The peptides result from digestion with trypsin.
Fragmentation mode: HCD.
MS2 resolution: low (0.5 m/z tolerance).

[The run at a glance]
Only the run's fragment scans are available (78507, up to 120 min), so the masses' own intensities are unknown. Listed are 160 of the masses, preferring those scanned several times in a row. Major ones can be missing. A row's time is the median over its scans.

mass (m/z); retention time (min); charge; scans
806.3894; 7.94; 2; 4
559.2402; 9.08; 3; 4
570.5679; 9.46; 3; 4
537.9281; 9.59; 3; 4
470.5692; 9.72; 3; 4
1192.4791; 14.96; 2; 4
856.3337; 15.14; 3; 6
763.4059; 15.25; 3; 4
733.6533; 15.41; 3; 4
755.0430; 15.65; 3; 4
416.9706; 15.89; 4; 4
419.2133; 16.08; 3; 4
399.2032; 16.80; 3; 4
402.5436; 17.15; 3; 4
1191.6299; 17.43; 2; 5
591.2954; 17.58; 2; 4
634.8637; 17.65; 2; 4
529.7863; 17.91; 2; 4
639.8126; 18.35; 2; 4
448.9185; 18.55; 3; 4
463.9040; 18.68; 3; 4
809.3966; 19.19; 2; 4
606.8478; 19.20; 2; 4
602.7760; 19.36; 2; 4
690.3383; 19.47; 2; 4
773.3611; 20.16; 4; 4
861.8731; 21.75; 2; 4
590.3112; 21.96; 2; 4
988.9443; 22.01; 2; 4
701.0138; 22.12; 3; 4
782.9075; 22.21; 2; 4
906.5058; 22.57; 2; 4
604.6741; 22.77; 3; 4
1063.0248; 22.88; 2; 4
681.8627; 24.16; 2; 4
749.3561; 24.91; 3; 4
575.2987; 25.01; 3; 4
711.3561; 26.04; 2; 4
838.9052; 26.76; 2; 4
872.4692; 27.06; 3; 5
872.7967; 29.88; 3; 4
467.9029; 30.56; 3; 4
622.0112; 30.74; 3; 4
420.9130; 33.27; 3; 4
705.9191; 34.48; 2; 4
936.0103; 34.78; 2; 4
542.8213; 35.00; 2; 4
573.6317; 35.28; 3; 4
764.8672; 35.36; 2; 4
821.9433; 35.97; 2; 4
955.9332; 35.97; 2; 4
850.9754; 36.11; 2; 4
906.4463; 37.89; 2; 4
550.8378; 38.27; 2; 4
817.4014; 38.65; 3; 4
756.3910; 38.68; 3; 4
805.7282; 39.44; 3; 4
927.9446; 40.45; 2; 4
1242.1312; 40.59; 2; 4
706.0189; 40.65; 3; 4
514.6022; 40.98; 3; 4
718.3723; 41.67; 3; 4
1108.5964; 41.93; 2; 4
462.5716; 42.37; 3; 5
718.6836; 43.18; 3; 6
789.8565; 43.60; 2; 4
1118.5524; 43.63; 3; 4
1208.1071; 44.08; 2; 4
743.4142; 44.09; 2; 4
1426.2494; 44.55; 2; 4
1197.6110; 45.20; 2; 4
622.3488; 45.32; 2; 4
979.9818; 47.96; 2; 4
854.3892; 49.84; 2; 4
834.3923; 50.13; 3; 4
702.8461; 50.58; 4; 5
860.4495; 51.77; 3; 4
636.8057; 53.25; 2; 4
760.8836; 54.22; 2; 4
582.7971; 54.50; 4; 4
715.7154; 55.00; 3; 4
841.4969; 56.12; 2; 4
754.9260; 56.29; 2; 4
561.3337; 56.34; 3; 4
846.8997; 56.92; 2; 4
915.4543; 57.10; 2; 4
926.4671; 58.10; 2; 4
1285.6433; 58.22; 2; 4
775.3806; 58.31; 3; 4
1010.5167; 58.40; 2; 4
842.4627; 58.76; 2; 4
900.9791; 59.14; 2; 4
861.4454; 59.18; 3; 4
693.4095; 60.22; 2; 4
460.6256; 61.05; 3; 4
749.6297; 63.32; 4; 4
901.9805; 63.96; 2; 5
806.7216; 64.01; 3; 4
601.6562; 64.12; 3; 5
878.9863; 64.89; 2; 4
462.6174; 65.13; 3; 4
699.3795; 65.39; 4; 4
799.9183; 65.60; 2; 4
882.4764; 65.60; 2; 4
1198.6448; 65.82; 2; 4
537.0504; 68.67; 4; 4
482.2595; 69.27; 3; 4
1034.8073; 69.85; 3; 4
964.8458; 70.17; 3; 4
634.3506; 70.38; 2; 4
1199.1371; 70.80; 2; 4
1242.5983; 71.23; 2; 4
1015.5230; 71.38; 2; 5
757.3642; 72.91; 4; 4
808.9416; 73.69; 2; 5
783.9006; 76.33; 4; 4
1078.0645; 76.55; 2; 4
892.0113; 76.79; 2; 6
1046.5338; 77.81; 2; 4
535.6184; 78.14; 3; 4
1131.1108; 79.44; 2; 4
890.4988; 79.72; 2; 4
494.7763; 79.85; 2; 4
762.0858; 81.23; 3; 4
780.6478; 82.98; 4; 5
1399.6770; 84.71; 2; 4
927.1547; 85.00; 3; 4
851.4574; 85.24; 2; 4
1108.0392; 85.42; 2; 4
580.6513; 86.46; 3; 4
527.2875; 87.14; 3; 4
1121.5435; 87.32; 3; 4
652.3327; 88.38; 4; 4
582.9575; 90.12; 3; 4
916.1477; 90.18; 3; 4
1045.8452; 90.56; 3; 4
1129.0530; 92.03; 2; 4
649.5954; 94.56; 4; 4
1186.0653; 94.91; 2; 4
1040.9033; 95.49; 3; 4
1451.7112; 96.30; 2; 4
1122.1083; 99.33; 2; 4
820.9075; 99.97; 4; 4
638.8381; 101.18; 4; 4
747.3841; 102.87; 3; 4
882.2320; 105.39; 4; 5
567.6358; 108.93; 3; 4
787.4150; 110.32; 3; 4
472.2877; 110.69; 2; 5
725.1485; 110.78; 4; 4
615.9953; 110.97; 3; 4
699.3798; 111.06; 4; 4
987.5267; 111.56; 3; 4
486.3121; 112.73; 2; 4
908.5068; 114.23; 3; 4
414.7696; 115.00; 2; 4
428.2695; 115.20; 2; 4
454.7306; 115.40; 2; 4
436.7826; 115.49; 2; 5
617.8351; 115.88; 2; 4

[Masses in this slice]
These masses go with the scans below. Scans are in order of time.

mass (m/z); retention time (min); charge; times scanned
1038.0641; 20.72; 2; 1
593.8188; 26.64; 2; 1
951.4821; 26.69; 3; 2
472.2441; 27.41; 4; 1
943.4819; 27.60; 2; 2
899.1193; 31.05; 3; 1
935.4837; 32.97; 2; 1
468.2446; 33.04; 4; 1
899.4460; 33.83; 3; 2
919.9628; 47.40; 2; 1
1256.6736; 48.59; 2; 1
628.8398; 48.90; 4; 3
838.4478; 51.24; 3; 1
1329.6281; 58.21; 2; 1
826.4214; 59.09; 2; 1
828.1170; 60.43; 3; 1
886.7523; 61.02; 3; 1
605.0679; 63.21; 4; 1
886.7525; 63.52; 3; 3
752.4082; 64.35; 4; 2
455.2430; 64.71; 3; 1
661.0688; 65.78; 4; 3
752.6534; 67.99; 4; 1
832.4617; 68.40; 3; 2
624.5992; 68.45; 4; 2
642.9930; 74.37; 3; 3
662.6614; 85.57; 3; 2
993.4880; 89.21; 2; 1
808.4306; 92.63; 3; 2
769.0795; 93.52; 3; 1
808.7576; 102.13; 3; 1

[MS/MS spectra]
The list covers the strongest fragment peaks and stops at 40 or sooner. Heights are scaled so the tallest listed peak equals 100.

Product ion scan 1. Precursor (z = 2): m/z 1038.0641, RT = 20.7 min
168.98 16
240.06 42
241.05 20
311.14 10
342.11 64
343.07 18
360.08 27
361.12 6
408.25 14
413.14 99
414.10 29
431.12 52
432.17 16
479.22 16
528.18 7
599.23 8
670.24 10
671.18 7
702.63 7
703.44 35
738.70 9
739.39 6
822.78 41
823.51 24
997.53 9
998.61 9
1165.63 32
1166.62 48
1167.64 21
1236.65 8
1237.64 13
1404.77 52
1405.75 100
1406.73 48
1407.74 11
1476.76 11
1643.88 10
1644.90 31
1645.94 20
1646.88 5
ID: (+43.01)-SETAPAAPAAPAPAEKTPVKK (speculative)
Labelled peaks:
mz,ion
1404.77,y14
822.78,y17(2+)
1165.63,y11
1643.88,y17
997.53,y9
738.70,y15(2+)
1236.65,y12
702.63,y14(2+)

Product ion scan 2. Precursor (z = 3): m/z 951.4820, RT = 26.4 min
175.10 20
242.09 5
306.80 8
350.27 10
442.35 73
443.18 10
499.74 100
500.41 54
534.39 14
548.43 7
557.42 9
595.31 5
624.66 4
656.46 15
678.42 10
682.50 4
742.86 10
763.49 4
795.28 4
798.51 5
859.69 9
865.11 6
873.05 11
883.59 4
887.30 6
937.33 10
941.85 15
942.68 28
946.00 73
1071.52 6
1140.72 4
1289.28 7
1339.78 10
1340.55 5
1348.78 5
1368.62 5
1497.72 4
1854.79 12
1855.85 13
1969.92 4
ID: ASTPAQRQQASLEEQNN(+0.98)DALSPAIRR (good)
Labelled peaks:
mz,ion
499.74,y9(2+)
442.35,y8(2+)
942.68,y17(2+)
175.10,y1
1855.85,b17 isotope
1854.79,b17
1339.78,b25(2+)
678.42,y12(2+)
350.27,y6(2+)
742.86,y13(2+)
557.42,y10(2+)
306.80,y5(2+)
1071.52,y19(2+)
865.11,y23(3+)
1368.62,b13
242.09,b3-H2O
798.51,y14-H2O(2+)
595.31,y5-NH3
1969.92,b18
682.50,y6-NH3
1497.72,b14
883.59,y8

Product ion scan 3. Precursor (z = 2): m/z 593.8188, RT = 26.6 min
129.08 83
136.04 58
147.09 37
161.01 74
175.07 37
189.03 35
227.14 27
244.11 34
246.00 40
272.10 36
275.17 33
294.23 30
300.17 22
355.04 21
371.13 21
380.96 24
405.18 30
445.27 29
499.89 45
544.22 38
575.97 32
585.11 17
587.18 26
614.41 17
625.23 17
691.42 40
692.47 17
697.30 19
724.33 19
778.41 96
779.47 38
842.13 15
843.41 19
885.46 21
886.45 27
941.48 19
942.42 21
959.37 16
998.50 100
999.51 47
ID: GMGYSFVAVKK (firm)
Labelled peaks:
mz,ion
998.50,y9
778.41,y7
129.08,y1-H2O
161.01,a2
136.04,imm(Y)
999.51,y9 isotope
499.89,y9(2+)
691.42,y6
246.00,b3
779.47,y7 isotope
544.22,y5
147.09,y1
189.03,b2
275.17,y2
445.27,y4
724.33,b7-H2O
941.48,y8
625.23,b6-H2O
692.47,y6 isotope

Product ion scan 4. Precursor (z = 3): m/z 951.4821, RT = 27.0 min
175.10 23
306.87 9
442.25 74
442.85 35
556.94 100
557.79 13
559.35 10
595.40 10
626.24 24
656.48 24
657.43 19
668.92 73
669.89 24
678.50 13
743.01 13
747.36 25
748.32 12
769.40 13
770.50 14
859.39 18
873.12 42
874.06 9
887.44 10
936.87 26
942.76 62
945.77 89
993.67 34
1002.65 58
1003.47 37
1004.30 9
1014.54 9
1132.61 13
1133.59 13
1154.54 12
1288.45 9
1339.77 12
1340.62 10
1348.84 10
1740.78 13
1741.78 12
The same precursor as scan 2. A modification may sit on another residue here, which would move the fragments between the two sites. The peaks in common include that scan's b25(2+), y1, y5(2+), y8(2+), y10(2+), y12(2+), y13(2+) and y17(2+).
ID: ASTPAQRQQASLEEQN(+0.98)NDALSPAIRR (fair)
Labelled peaks:
mz,ion
556.94,y10(2+)
945.77,precursor-H2O(3+)
442.25,y8(2+)
942.76,y17(2+)
175.10,y1
743.01,y13(2+)
1740.78,b16
678.50,y12(2+)
1339.77,b25(2+)
1741.78,b16 isotope
595.40,y5-NH3
306.87,y5(2+)

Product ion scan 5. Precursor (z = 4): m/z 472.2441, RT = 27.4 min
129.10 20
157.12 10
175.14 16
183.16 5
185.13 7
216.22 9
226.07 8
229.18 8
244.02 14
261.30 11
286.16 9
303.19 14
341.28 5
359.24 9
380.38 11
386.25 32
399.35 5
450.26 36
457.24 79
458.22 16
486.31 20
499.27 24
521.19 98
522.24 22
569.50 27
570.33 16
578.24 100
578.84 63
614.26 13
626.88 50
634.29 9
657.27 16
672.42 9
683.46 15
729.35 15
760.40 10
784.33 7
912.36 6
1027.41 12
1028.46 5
ID: KDQGIDLRNDPLAM(+15.99)QR (firm)
Labelled peaks:
mz,ion
578.24,b10(2+)
521.19,y4
626.88,b11(2+)
450.26,y3
569.50,b10-H2O(2+)
522.24,y4 isotope
657.27,b6
175.14,y1
729.35,y12(2+)
683.46,b12(2+)
244.02,b2
303.19,y2
261.30,y4(2+)
157.12,y1-H2O
634.29,y5
216.22,a2
286.16,y2-NH3
226.07,b2-H2O

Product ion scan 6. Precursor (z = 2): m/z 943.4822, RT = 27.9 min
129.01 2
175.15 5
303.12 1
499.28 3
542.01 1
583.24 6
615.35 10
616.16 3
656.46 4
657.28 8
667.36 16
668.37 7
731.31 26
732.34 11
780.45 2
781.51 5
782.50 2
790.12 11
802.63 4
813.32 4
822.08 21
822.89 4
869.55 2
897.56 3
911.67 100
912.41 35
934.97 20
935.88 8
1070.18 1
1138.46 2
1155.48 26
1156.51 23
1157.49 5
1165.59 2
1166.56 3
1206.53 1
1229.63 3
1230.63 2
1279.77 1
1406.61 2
The same neutral mass as scan 5, in a different charge state and at about the same time. Recurring here: scan 5's b6, y1 and y2.
ID: KDQGIDLRNDPLAM(+15.99)QR (good)
Labelled peaks:
mz,ion
1155.48,b10
731.31,y6
1156.51,b10 isotope
822.08,y14(2+)
732.34,y6 isotope
615.35,y10(2+)
657.28,b6
175.15,y1
1229.63,y10
1230.63,y10 isotope
1138.46,b10-NH3
303.12,y2

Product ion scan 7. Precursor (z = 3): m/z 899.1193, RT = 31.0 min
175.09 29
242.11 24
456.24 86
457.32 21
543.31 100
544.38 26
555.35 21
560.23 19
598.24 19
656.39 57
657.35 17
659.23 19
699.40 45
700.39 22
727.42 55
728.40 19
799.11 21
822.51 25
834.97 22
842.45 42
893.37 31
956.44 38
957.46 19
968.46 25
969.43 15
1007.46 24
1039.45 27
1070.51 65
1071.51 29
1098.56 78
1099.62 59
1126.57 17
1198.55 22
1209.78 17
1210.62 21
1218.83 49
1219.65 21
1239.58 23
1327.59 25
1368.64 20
ID: ASTPAQRQQASLEEQNNDALSPAIR (firm)
Labelled peaks:
mz,ion
543.31,y5
456.24,y4
1098.56,a11
1070.51,y10
656.39,y6
727.42,y7
1218.83,y22(2+)
842.45,y8
956.44,y9
893.37,precursor-H2O(3+)
175.09,y1
1071.51,y10 isotope
1039.45,b10
544.38,y5 isotope
1327.59,y12
968.46,b9
242.11,b3-H2O
1239.58,b12
1198.55,y11
457.32,y4 isotope
1368.64,b13
728.40,y7 isotope
957.46,y9 isotope
1209.78,y22-H2O(2+)
1126.57,b11
657.35,y6 isotope
969.43,b9 isotope

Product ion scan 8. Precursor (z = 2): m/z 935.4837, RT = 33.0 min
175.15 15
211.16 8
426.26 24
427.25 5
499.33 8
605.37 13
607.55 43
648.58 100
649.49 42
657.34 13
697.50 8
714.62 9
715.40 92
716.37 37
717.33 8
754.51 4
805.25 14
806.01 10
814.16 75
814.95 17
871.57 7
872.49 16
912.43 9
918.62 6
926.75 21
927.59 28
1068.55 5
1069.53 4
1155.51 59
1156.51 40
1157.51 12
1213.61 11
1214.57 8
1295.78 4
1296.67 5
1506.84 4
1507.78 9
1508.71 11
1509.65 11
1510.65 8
Relative to scan 6, this peptide measures about 16.00 Da lighter. Shared peaks include that scan's b6, b10 and y1. Moved by the same mass, divided by the ion's charge: scan 6's y6 to 715.40, y10 to 1213.61, y10(2+) to 607.55, y14(2+) to 814.16.
ID: KDQGIDLRNDPLAMQR (good)
Labelled peaks:
mz,ion
715.40,y6
814.16,y14(2+)
1155.51,b10
607.55,y10(2+)
1156.51,b10 isotope
716.37,y6 isotope
926.75,precursor-H2O(2+)
175.15,y1
657.34,b6
1213.61,y10
1214.57,y10 isotope
697.50,y6-H2O
871.57,y15(2+)

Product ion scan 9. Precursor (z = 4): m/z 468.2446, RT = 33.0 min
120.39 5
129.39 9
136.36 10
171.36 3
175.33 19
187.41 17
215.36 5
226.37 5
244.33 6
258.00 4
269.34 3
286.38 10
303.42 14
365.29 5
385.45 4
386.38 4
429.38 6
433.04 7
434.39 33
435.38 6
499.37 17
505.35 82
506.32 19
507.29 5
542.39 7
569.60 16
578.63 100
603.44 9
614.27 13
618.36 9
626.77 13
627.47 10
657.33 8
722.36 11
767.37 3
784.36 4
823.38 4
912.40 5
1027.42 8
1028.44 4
Compared with scan 5, this peptide measures about 16.00 Da lighter. The peaks in common include that scan's b2, b6, b10(2+), b11(2+), y1 and y2. Shifted by that mass: that scan's y3 to 434.39, y4 to 505.35, y5 to 618.36.
ID: KDQGIDLRNDPLAMQR (firm)
Labelled peaks:
mz,ion
578.63,b10(2+)
505.35,y4
434.39,y3
175.33,y1
506.32,y4 isotope
569.60,b10-H2O(2+)
303.42,y2
626.77,b11(2+)
286.38,y2-NH3
618.36,y5
657.33,b6
542.39,b5
435.38,y3 isotope
244.33,b2
429.38,b4
226.37,b2-H2O
215.36,b4(2+)

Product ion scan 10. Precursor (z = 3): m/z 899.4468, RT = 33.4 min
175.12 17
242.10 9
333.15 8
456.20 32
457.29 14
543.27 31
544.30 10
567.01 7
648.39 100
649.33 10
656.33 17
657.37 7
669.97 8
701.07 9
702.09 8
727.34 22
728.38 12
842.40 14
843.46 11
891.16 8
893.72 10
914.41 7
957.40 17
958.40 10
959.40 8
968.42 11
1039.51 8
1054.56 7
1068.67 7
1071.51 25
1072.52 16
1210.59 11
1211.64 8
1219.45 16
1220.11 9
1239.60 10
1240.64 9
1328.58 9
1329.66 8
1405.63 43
Relative to scan 7, the neutral mass is about 0.98 Da heavier. Shared peaks include that scan's b10, b12, y1, y4, y5, y6, y7 and y8.
ID: ASTPAQRQQASLEEQNN(+0.98)DALSPAIR (good); or ASTPAQRQQASLEEQN(+0.98)NDALSPAIR (speculative)
Labelled peaks (top candidate):
mz,ion
456.20,y4
543.27,y5
1071.51,y10
727.34,y7
175.12,y1
656.33,y6
957.40,y9
1219.45,y22(2+)
1072.52,y10 isotope
842.40,y8
728.38,y7 isotope
968.42,b9
1210.59,y22-NH3(2+) or y22-H2O(2+)
958.40,y9 isotope
893.72,precursor-H2O(3+)
544.30,y5 isotope
1239.60,b12
1328.58,y12
242.10,b3-H2O
1240.64,b12 isotope
1039.51,b10
1329.66,y12 isotope
1054.56,y10-NH3
657.37,y6 isotope
1068.67,b20-H2O(2+)

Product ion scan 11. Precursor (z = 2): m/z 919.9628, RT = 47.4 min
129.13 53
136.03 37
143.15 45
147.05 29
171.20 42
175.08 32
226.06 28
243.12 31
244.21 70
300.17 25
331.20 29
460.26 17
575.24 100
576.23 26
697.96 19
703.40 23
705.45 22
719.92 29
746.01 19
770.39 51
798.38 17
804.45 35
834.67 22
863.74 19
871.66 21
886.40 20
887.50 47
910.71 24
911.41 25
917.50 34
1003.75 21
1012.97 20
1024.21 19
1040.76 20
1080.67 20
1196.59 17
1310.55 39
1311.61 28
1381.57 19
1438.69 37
ID: GLETGADDYITKPFSPK (firm)
Labelled peaks:
mz,ion
575.24,y5
244.21,y2
129.13,y1-H2O
770.39,y14(2+)
143.15,a2
171.20,b2
1310.55,y11
1438.69,y13
136.03,imm(Y)
804.45,y7
917.50,y8
147.05,y1
331.20,y3
719.92,y13(2+)
226.06,y2-H2O
1311.61,y11 isotope
576.23,y5 isotope
300.17,b3
910.71,precursor-H2O(2+)
703.40,y6
1080.67,y9
746.01,b14-H2O(2+)
1381.57,y12
460.26,y4-H2O
798.38,b15(2+)

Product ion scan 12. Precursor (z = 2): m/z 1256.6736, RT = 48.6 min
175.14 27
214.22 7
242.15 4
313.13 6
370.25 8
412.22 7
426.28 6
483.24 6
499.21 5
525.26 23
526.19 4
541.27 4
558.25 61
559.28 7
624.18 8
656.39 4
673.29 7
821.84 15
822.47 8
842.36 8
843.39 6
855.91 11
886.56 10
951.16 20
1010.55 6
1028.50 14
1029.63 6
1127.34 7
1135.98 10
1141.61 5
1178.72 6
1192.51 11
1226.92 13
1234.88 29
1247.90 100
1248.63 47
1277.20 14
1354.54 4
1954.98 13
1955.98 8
ID: LQQIEEETGLTIEQVKDINRR (firm)
Labelled peaks:
mz,ion
1247.90,precursor-H2O(2+)
558.25,y4
1248.63,precursor-NH3(2+)
175.14,y1
951.16,y16(2+)
821.84,y14(2+)
1028.50,b9 or y8
1954.98,b17
886.56,y15(2+)
1135.98,y19(2+)
370.25,b3
1955.98,b17 isotope
842.36,a7
559.28,y4 isotope
673.29,y5
1127.34,y19-H2O(2+)
214.22,a2
483.24,b4
313.13,y2-H2O
1141.61,b10
242.15,b2
1354.54,y11-NH3
541.27,y4-NH3
656.39,y5-NH3

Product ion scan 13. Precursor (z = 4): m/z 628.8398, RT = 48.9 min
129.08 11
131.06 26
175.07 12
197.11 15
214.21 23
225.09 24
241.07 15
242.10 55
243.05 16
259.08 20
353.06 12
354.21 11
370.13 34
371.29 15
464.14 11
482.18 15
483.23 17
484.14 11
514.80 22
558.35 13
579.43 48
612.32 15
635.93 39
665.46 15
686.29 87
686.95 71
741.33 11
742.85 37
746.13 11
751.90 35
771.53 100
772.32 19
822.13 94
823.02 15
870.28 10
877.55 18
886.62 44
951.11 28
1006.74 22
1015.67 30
Same neutral mass as scan 12, in a different charge state and at about the same time. The peaks in common include scan 12's b2, b3, b4, y1, y4, y14(2+), y15(2+) and y16(2+).
ID: LQQIEEETGLTIEQVKDINRR (firm)
Labelled peaks:
mz,ion
771.53,y13(2+)
822.13,y14(2+)
686.29,y11(2+)
242.10,b2
579.43,y9(2+)
886.62,y15(2+)
635.93,y10(2+)
742.85,y12(2+) or b13(2+)
370.13,b3
1015.67,y17(2+)
951.11,y16(2+)
225.09,b2-NH3
214.21,a2
877.55,y15-H2O(2+)
483.23,b4
612.32,b5
558.35,y4
175.07,y1
353.06,b3-NH3
741.33,b6
870.28,b7

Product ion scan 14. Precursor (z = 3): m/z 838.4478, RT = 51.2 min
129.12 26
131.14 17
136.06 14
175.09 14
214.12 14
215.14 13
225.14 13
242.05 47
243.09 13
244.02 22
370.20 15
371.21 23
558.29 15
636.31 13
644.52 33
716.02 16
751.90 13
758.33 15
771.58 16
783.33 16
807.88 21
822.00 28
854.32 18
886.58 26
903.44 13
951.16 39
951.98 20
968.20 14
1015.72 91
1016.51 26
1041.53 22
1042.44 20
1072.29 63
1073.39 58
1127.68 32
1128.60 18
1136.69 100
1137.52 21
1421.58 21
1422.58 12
Compared with scan 12, the neutral mass is about 0.99 Da heavier. The peaks in common include that scan's b2, y1, y4, y14(2+), y15(2+) and y16(2+).
ID: LQQ(+0.98)IEEETGLTIEQVKDINRR (fair); or LQQIEEETGLTIEQVKDINRR with an M+1 precursor (speculative)
Labelled peaks (top candidate):
mz,ion
1136.69,y19(2+)
1015.72,y17(2+)
1072.29,y18(2+)
242.05,b2
951.16,y16(2+)
1127.68,y19-H2O(2+)
822.00,y14(2+)
886.58,y15(2+)
371.21,b3
807.88,b14(2+)
854.32,b7-NH3
783.33,y6-H2O
771.58,y13(2+)
558.29,y4
758.33,y19(3+)
175.09,y1
214.12,a2
225.14,b2-NH3
636.31,y10(2+)

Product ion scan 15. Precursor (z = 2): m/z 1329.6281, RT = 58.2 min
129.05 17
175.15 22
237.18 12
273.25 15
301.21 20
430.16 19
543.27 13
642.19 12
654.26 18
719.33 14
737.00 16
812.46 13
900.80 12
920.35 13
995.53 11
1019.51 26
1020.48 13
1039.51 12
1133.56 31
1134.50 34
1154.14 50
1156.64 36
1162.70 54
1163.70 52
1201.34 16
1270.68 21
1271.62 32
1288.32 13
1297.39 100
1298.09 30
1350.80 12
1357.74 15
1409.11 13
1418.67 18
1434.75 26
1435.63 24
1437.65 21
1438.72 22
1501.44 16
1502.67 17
ID: HYEIVFMVHPDQSEQVPGM(+15.99)IER with an M+1 precursor (fair)
Labelled peaks:
mz,ion
1156.64,b9
1271.62,y11-H2O
1019.51,b8
175.15,y1
301.21,b2
430.16,b3
273.25,a2
920.35,b7
1020.48,b8 isotope
543.27,b4
642.19,b5

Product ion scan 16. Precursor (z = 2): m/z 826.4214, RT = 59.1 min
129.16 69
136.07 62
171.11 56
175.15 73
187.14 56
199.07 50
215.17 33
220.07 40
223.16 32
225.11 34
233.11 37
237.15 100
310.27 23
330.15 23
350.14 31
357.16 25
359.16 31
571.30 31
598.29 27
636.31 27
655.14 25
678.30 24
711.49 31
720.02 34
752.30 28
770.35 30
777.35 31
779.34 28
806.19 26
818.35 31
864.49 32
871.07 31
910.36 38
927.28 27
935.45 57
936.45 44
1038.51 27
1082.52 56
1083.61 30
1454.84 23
ID: VVSAEQQMFSGLVEK (good)
Labelled peaks:
mz,ion
129.16,y1-H2O
171.11,a2
199.07,b2
910.36,y8
777.35,y14(2+)
818.35,precursor-NH3(2+)
779.34,y7
1038.51,y9
357.16,b4

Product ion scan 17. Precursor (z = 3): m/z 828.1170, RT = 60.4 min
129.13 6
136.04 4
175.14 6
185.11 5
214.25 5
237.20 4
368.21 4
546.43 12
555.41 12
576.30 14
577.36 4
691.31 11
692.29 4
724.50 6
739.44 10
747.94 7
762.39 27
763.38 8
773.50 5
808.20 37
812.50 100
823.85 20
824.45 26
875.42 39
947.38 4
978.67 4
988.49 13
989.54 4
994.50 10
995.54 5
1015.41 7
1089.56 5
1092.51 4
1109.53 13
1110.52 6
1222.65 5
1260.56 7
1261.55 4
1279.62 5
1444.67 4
ID: QILRQQAGVDIGNTIIADGSGLSR (good)
Labelled peaks:
mz,ion
875.42,y9
762.39,y8
576.30,y6
988.49,y10
1109.53,b10
546.43,b10-H2O(2+)
555.41,b10(2+)
691.31,y7
739.44,a6 or b14-NH3(2+)
994.50,b9
763.38,y8 isotope
1260.56,y13
175.14,y1
1110.52,b10 isotope
1222.65,b11
214.25,a2
1089.56,y11
1279.62,b12
995.54,b9 isotope
577.36,y6 isotope
692.29,y7 isotope
989.54,y10 isotope
1092.51,b10-NH3
1261.55,y13 isotope

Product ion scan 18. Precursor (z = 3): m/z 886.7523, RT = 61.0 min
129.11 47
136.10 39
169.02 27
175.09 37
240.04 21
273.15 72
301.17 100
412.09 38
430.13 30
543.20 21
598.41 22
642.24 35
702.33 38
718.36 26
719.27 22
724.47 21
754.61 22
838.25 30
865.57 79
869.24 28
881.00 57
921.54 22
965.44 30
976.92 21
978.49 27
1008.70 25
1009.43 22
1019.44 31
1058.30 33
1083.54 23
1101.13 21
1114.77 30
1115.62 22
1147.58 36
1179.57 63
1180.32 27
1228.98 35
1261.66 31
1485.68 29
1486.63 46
ID: HYEIVFM(+15.99)VHPDQSEQVPGMIER with an M+1 precursor (speculative); or HYEIVFM(+15.99)VHPDQ(+0.98)SEQVPGMIER (speculative); or HYEIVFM(+15.99)VHPDQSEQ(+0.98)VPGMIER (speculative); or HYEIVFMVHPDQ(+0.98)SEQVPGM(+15.99)IER (speculative)
Labelled peaks (top candidate):
mz,ion
301.17,b2
273.15,a2
1179.57,y20(2+)
136.10,imm(Y)
702.33,y6
412.09,b3-H2O
175.09,y1
642.24,b5
1058.30,y18(2+)
430.13,b3
1114.77,y19(2+)
1485.68,y13
978.49,b16(2+)
1008.70,y17(2+)
543.20,b4

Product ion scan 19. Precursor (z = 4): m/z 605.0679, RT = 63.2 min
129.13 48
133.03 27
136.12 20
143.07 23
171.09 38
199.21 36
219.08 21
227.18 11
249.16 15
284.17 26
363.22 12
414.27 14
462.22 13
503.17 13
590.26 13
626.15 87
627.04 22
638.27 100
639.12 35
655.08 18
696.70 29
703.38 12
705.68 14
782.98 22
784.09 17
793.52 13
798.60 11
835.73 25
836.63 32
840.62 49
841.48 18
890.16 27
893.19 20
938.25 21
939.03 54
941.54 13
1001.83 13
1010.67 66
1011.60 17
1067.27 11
ID: VALIGSPVDLTYRYDHLGDSPK with an M+1 precursor (tentative)
Labelled peaks:
mz,ion
638.27,b7
626.15,y16(3+)
1010.67,y18(2+)
840.62,y14(2+)
129.13,y1-H2O
171.09,b2
199.21,b4(2+)
639.12,b7 isotope
890.16,y15(2+)
284.17,b3
143.07,a2
782.98,y13(2+)
938.25,y16(2+)
136.12,imm(Y)
655.08,y17(3+)
503.17,y5
227.18,y2-NH3
1067.27,y19(2+)

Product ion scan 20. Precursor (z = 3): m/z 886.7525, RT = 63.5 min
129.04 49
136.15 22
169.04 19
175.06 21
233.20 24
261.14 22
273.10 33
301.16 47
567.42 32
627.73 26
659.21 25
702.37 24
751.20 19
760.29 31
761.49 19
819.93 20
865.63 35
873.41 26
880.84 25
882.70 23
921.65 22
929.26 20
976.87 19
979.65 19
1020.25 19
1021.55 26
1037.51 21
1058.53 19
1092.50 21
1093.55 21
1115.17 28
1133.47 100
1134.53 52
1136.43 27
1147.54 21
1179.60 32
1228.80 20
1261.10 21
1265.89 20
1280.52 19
ID: HYEIVFM(+15.99)VHPDQ(+0.98)SEQVPGMIER (speculative); or HYEIVFM(+15.99)VHPDQSEQVPGMIER with an M+1 precursor (speculative)
Labelled peaks (top candidate):
mz,ion
301.16,b2
865.63,b14(2+)
273.10,a2
1179.60,y20(2+)
1115.17,y19(2+)
880.84,precursor-H2O(3+)
702.37,y6
136.15,imm(Y)
175.06,y1
1261.10,y21(2+)
929.26,y8 or b15(2+)
1058.53,y9 or y18(2+)

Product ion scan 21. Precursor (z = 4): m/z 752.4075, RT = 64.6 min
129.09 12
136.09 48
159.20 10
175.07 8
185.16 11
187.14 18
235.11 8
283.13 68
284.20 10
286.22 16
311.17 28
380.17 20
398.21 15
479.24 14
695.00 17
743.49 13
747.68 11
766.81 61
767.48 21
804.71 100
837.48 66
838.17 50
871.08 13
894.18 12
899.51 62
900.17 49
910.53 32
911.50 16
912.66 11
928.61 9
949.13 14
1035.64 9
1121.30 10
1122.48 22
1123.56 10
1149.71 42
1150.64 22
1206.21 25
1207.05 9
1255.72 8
ID: YFSVVIGGDDVQNKKPHPDPLLLVAER (good)
Labelled peaks:
mz,ion
804.71,y22(3+)
283.13,a2
837.48,y23(3+)
899.51,y25(3+)
766.81,y21(3+)
136.09,imm(Y)
1149.71,y21(2+)
910.53,y8
311.17,b2
1206.21,y22(2+)
1122.48,y10
380.17,b3-H2O
286.22,y2-H2O
911.50,y8 isotope
398.21,b3
479.24,b4-H2O
1121.30,y20(2+)
1123.56,y10 isotope
175.07,y1
1255.72,y23(2+)

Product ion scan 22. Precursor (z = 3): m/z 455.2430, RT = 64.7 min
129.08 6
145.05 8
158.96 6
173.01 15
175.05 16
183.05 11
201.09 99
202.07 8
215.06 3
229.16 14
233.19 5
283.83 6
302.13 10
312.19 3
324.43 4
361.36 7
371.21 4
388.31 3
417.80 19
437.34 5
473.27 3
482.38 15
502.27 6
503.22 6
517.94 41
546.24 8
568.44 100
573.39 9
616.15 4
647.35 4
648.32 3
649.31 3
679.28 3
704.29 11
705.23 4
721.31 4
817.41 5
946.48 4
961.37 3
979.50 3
ID: DLTAEIWFGRR (firm)
Labelled peaks:
mz,ion
568.44,y9(2+)
201.09,a2
517.94,y8(2+)
417.80,y6(2+)
175.05,y1
482.38,y7(2+)
229.16,b2
704.29,y5-NH3
302.13,a3
361.36,y5(2+)
158.96,imm(W)
817.41,y6-NH3
721.31,y5
946.48,y7-NH3
705.23,y5-NH3 isotope
371.21,y3-NH3
473.27,y7-H2O(2+)
312.19,b3-H2O
388.31,y3

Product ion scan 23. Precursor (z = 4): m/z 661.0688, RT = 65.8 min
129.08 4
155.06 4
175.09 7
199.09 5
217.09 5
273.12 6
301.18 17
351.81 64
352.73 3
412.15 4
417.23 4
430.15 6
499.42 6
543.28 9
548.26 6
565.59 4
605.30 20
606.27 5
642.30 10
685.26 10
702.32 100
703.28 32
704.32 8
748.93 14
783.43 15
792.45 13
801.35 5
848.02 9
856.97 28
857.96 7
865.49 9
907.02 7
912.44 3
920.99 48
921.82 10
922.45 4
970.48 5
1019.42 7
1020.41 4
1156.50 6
ID: HYEIVFMVHPDQSEQVPGMIER (firm)
Labelled peaks:
mz,ion
702.32,y6
351.81,y6(2+)
920.99,b15(2+)
703.28,y6 isotope
856.97,b14(2+)
605.30,y5
301.18,b2
783.43,y7-H2O or b13-H2O(2+)
748.93,b12(2+)
792.45,b13(2+)
685.26,b11(2+) or y6-NH3
642.30,b5
543.28,b4
848.02,b14-H2O(2+)
175.09,y1
1156.50,b9
430.15,b3
273.12,a2
548.26,y4
606.27,y5 isotope
970.48,b16(2+)
801.35,y7
412.15,b3-H2O
417.23,y3

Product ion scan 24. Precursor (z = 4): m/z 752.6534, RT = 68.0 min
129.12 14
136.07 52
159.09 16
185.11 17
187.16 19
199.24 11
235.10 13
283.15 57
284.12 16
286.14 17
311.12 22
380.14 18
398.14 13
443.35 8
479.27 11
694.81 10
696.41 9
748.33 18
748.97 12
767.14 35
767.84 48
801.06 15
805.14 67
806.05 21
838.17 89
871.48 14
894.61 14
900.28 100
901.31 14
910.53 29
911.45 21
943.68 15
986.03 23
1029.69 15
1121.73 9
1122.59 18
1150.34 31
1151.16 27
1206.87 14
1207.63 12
ID: YFSVVIGGDDVQN(+0.98)KKPHPDPLLLVAER (tentative); or YFSVVIGGDDVQ(+0.98)NKKPHPDPLLLVAER (speculative); or YFSVVIGGDDVQNKKPHPDPLLLVAER(+0.98) (speculative)
Labelled peaks (top candidate):
mz,ion
900.28,y25(3+)
838.17,y23(3+)
805.14,y22(3+)
283.15,a2
136.07,imm(Y)
767.14,y21(3+)
1150.34,y21(2+)
910.53,y8
311.12,b2
911.45,y8 isotope
380.14,b3-H2O
1122.59,y10
286.14,y2-H2O
943.68,b17(2+)
1206.87,y22(2+)
398.14,b3
479.27,b4-H2O
1121.73,y20(2+)

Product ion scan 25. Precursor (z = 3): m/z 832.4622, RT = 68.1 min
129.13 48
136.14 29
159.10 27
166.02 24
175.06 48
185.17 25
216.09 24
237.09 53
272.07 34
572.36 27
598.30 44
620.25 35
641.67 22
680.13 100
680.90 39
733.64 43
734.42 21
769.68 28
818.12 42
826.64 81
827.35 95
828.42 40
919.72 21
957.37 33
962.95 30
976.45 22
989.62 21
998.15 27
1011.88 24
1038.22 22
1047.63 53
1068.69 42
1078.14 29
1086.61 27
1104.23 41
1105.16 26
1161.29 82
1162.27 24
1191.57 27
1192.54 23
ID: SALADVVRRLNITEEQQAVLNR (firm)
Labelled peaks:
mz,ion
680.13,y17(3+)
1161.29,b21(2+)
826.64,precursor-H2O(3+)
1047.63,b19(2+)
175.06,y1
598.30,b11(2+)
1104.23,b20(2+)
272.07,b3
957.37,y8
962.95,b17(2+)
769.68,b14(2+)
1086.61,y9
159.10,b2
998.15,b18(2+)
572.36,y5

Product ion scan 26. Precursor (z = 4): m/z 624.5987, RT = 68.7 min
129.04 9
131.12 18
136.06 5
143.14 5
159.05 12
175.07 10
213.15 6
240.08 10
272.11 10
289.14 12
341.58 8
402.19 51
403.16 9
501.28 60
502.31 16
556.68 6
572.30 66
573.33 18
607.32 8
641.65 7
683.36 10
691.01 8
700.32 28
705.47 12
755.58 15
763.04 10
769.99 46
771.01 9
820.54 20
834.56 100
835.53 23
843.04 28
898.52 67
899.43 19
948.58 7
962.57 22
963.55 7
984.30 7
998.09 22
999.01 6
The same neutral mass as scan 25, in a different charge state. Recurring here: scan 25's b2, b3, b14(2+), b17(2+), b18(2+), y1 and y5.
ID: SALADVVRRLNITEEQQAVLNR (firm)
Labelled peaks:
mz,ion
834.56,b15(2+)
898.52,b16(2+)
572.30,y5
501.28,y4
402.19,y3
769.99,b14(2+)
700.32,y6
998.09,b18(2+)
962.57,b17(2+)
131.12,a2
573.33,y5 isotope
502.31,y4 isotope
755.58,y13-H2O(2+)
705.47,b13(2+)
159.05,b2
289.14,y2
683.36,y6-NH3
175.07,y1
272.11,b3
403.16,y3 isotope

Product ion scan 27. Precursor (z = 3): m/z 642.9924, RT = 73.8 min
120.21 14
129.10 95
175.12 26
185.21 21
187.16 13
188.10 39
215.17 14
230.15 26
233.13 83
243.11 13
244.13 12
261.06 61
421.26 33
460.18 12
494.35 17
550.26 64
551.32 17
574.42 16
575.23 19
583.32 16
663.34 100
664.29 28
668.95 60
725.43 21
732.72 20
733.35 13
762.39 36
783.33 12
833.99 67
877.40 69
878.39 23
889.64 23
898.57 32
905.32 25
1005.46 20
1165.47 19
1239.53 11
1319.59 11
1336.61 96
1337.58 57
ID: METTKPSFQDVLEFVR (firm)
Labelled peaks:
mz,ion
663.34,y5
1336.61,y11
233.13,a2
877.40,y7
833.99,y14(2+)
550.26,y4
261.06,b2
668.95,y11(2+)
1337.58,y11 isotope
762.39,y6
421.26,y3
898.57,y15(2+)
664.29,y5 isotope
175.12,y1
905.32,b8-NH3
878.39,y7 isotope
889.64,y15-H2O(2+)
1005.46,y8
732.72,y12(2+)
1165.47,b10
494.35,y8-H2O(2+)
551.32,y4 isotope
583.32,b10(2+)
574.42,b10-H2O(2+)
120.21,imm(F)
243.11,b2-H2O
783.33,y13(2+)
1319.59,y11-NH3
1239.53,y10

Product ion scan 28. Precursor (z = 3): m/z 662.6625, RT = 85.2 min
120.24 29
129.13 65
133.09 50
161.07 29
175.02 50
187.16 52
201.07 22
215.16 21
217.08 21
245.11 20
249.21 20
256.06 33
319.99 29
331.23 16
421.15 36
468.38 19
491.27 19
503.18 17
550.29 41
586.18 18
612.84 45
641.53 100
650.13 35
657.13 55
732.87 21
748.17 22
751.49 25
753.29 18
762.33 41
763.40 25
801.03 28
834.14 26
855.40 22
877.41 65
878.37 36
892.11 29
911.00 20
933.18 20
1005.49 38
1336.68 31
Relative to scan 27, this peptide measures about 59.01 Da heavier. Recurring here: scan 27's y1, y3, y4, y6, y7, y8, y11 and y12(2+). Moved by the same mass, divided by the ion's charge: scan 27's b2 to 319.99, b10(2+) to 612.84.
ID: (+43.01)-M(+15.99)ETTKPSFQDVLEFVR (fair); or M(+15.99)ETTK(+43.01)PSFQDVLEFVR (speculative)
Labelled peaks (top candidate):
mz,ion
877.41,y7
175.02,y1
612.84,b10(2+)
762.33,y6
550.29,y4
1005.49,y8
421.15,y3
878.37,y7 isotope
650.13,b5
256.06,y2-H2O
1336.68,y11
319.99,b2
834.14,y14(2+) or b7
763.40,y6 isotope
732.87,y12(2+)
491.27,b8(2+)
503.18,y8(2+)

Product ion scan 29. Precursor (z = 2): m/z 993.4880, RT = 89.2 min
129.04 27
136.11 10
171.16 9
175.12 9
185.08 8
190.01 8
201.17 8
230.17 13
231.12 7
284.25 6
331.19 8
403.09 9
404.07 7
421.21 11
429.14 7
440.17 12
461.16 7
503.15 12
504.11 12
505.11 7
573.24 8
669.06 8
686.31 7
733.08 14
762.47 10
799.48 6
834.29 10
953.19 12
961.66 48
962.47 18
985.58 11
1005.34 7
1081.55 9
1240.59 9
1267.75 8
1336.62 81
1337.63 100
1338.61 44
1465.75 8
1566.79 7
ID: (+43.01)-M(+15.99)ETTKPSFQDVLEFVR (speculative)
Labelled peaks:
mz,ion
1336.62,y11
733.08,y12(2+)
503.15,y8(2+)
421.21,y3 or b3
834.29,b7
762.47,y6
403.09,b3-H2O
175.12,y1
1081.55,a9
669.06,y11(2+)

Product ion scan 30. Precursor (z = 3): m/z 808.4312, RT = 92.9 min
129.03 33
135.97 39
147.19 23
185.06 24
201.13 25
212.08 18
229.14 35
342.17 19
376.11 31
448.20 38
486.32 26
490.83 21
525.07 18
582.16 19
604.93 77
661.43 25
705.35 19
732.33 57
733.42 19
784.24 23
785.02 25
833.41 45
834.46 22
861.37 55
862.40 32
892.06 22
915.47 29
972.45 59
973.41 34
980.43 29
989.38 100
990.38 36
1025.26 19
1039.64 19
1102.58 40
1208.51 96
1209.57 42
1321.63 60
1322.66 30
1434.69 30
ID: YTNRGLQFLDLIQEGNIGLMK (firm)
Labelled peaks:
mz,ion
989.38,y9
1208.51,b10
604.93,b10(2+)
1321.63,b11
972.45,y9-NH3
732.33,y7
861.37,y8
833.41,b7
1209.57,b10 isotope
1102.58,y10
135.97,imm(Y)
448.20,y4
990.38,y9 isotope
973.41,y9-NH3 isotope
129.03,y1-H2O
862.40,y8 isotope
1434.69,b12
1322.66,b11 isotope
980.43,b8
661.43,b11(2+)
147.19,y1
834.46,b7 isotope
490.83,b8(2+)
705.35,b6
733.42,y7 isotope

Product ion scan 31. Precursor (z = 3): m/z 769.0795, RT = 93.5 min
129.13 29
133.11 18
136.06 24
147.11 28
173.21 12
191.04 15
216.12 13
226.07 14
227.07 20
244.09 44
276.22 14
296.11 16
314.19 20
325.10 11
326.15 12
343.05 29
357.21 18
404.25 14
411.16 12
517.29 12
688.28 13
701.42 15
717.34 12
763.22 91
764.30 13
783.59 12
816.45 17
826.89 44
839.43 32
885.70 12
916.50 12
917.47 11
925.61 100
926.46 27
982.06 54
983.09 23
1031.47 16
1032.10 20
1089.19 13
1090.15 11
ID: QDVLGDLMSRNFIDAIIKEK (firm)
Labelled peaks:
mz,ion
925.61,y16(2+)
763.22,precursor-H2O(3+)
982.06,y17(2+)
244.09,b2
839.43,y14(2+)
343.05,b3
129.13,y1-H2O
147.11,y1
227.07,b2-NH3
816.45,y7
1031.47,y18(2+)
701.42,y6
226.07,b2-H2O
404.25,y3
276.22,y2
216.12,a2
1089.19,y19(2+)
517.29,y4
717.34,y12(2+)
916.50,y16-H2O(2+)
326.15,b3-NH3
325.10,b3-H2O

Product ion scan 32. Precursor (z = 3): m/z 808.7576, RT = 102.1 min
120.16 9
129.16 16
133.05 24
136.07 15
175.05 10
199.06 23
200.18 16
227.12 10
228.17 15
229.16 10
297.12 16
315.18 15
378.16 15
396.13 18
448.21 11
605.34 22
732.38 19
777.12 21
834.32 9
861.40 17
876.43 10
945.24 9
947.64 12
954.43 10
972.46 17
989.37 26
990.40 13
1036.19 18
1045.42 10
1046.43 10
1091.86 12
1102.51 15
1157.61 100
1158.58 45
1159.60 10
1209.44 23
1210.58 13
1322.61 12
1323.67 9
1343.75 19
ID: YTN(+0.98)RGLQFLDLIQEGNIGLMK (speculative); or YTNRGLQ(+0.98)FLDLIQEGNIGLMK (speculative)
Labelled peaks (top candidate):
mz,ion
989.37,y9
133.05,b2(2+)
1209.44,b10
605.34,b10(2+)
732.38,y7
972.46,y9-NH3
861.40,y8
297.12,b5(2+)
136.07,imm(Y)
1102.51,y10
1210.58,b10 isotope
990.40,y9 isotope
1322.61,b11
448.21,y4
945.24,y17(2+)
834.32,b7
120.16,imm(F)
1323.67,b11 isotope

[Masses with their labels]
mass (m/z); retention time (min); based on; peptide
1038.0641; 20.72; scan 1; (+43.01)-SETAPAAPAAPAPAEKTPVKK (only a guess)
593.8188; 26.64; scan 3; GMGYSFVAVKK
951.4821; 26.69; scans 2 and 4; ASTPAQRQQASLEEQNN(+0.98)DALSPAIRR
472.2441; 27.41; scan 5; KDQGIDLRNDPLAM(+15.99)QR
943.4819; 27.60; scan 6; KDQGIDLRNDPLAM(+15.99)QR
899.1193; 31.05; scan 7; ASTPAQRQQASLEEQNNDALSPAIR
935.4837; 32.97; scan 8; KDQGIDLRNDPLAMQR
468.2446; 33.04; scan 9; KDQGIDLRNDPLAMQR
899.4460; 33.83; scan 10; ASTPAQRQQASLEEQNN(+0.98)DALSPAIR (site uncertain)
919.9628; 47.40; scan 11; GLETGADDYITKPFSPK
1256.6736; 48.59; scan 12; LQQIEEETGLTIEQVKDINRR
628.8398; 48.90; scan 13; LQQIEEETGLTIEQVKDINRR
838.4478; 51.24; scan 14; LQQ(+0.98)IEEETGLTIEQVKDINRR (modification uncertain)
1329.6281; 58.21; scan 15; HYEIVFMVHPDQSEQVPGM(+15.99)IER with an M+1 precursor (uncertain)
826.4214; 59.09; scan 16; VVSAEQQMFSGLVEK
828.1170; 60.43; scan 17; QILRQQAGVDIGNTIIADGSGLSR
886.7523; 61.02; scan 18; HYEIVFM(+15.99)VHPDQSEQVPGMIER with an M+1 precursor (only a guess)
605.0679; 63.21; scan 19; VALIGSPVDLTYRYDHLGDSPK with an M+1 precursor (only a guess)
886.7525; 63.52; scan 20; HYEIVFM(+15.99)VHPDQ(+0.98)SEQVPGMIER (only a guess)
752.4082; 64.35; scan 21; YFSVVIGGDDVQNKKPHPDPLLLVAER
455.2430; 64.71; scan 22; DLTAEIWFGRR
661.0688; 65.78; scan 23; HYEIVFMVHPDQSEQVPGMIER
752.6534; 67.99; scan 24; YFSVVIGGDDVQN(+0.98)KKPHPDPLLLVAER (site uncertain)
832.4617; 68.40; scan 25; SALADVVRRLNITEEQQAVLNR
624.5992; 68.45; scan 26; SALADVVRRLNITEEQQAVLNR
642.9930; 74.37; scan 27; METTKPSFQDVLEFVR
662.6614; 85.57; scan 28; (+43.01)-M(+15.99)ETTKPSFQDVLEFVR (uncertain)
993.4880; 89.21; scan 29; (+43.01)-M(+15.99)ETTKPSFQDVLEFVR (only a guess)
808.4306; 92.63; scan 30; YTNRGLQFLDLIQEGNIGLMK
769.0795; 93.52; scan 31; QDVLGDLMSRNFIDAIIKEK
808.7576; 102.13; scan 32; YTN(+0.98)RGLQFLDLIQEGNIGLMK (only a guess)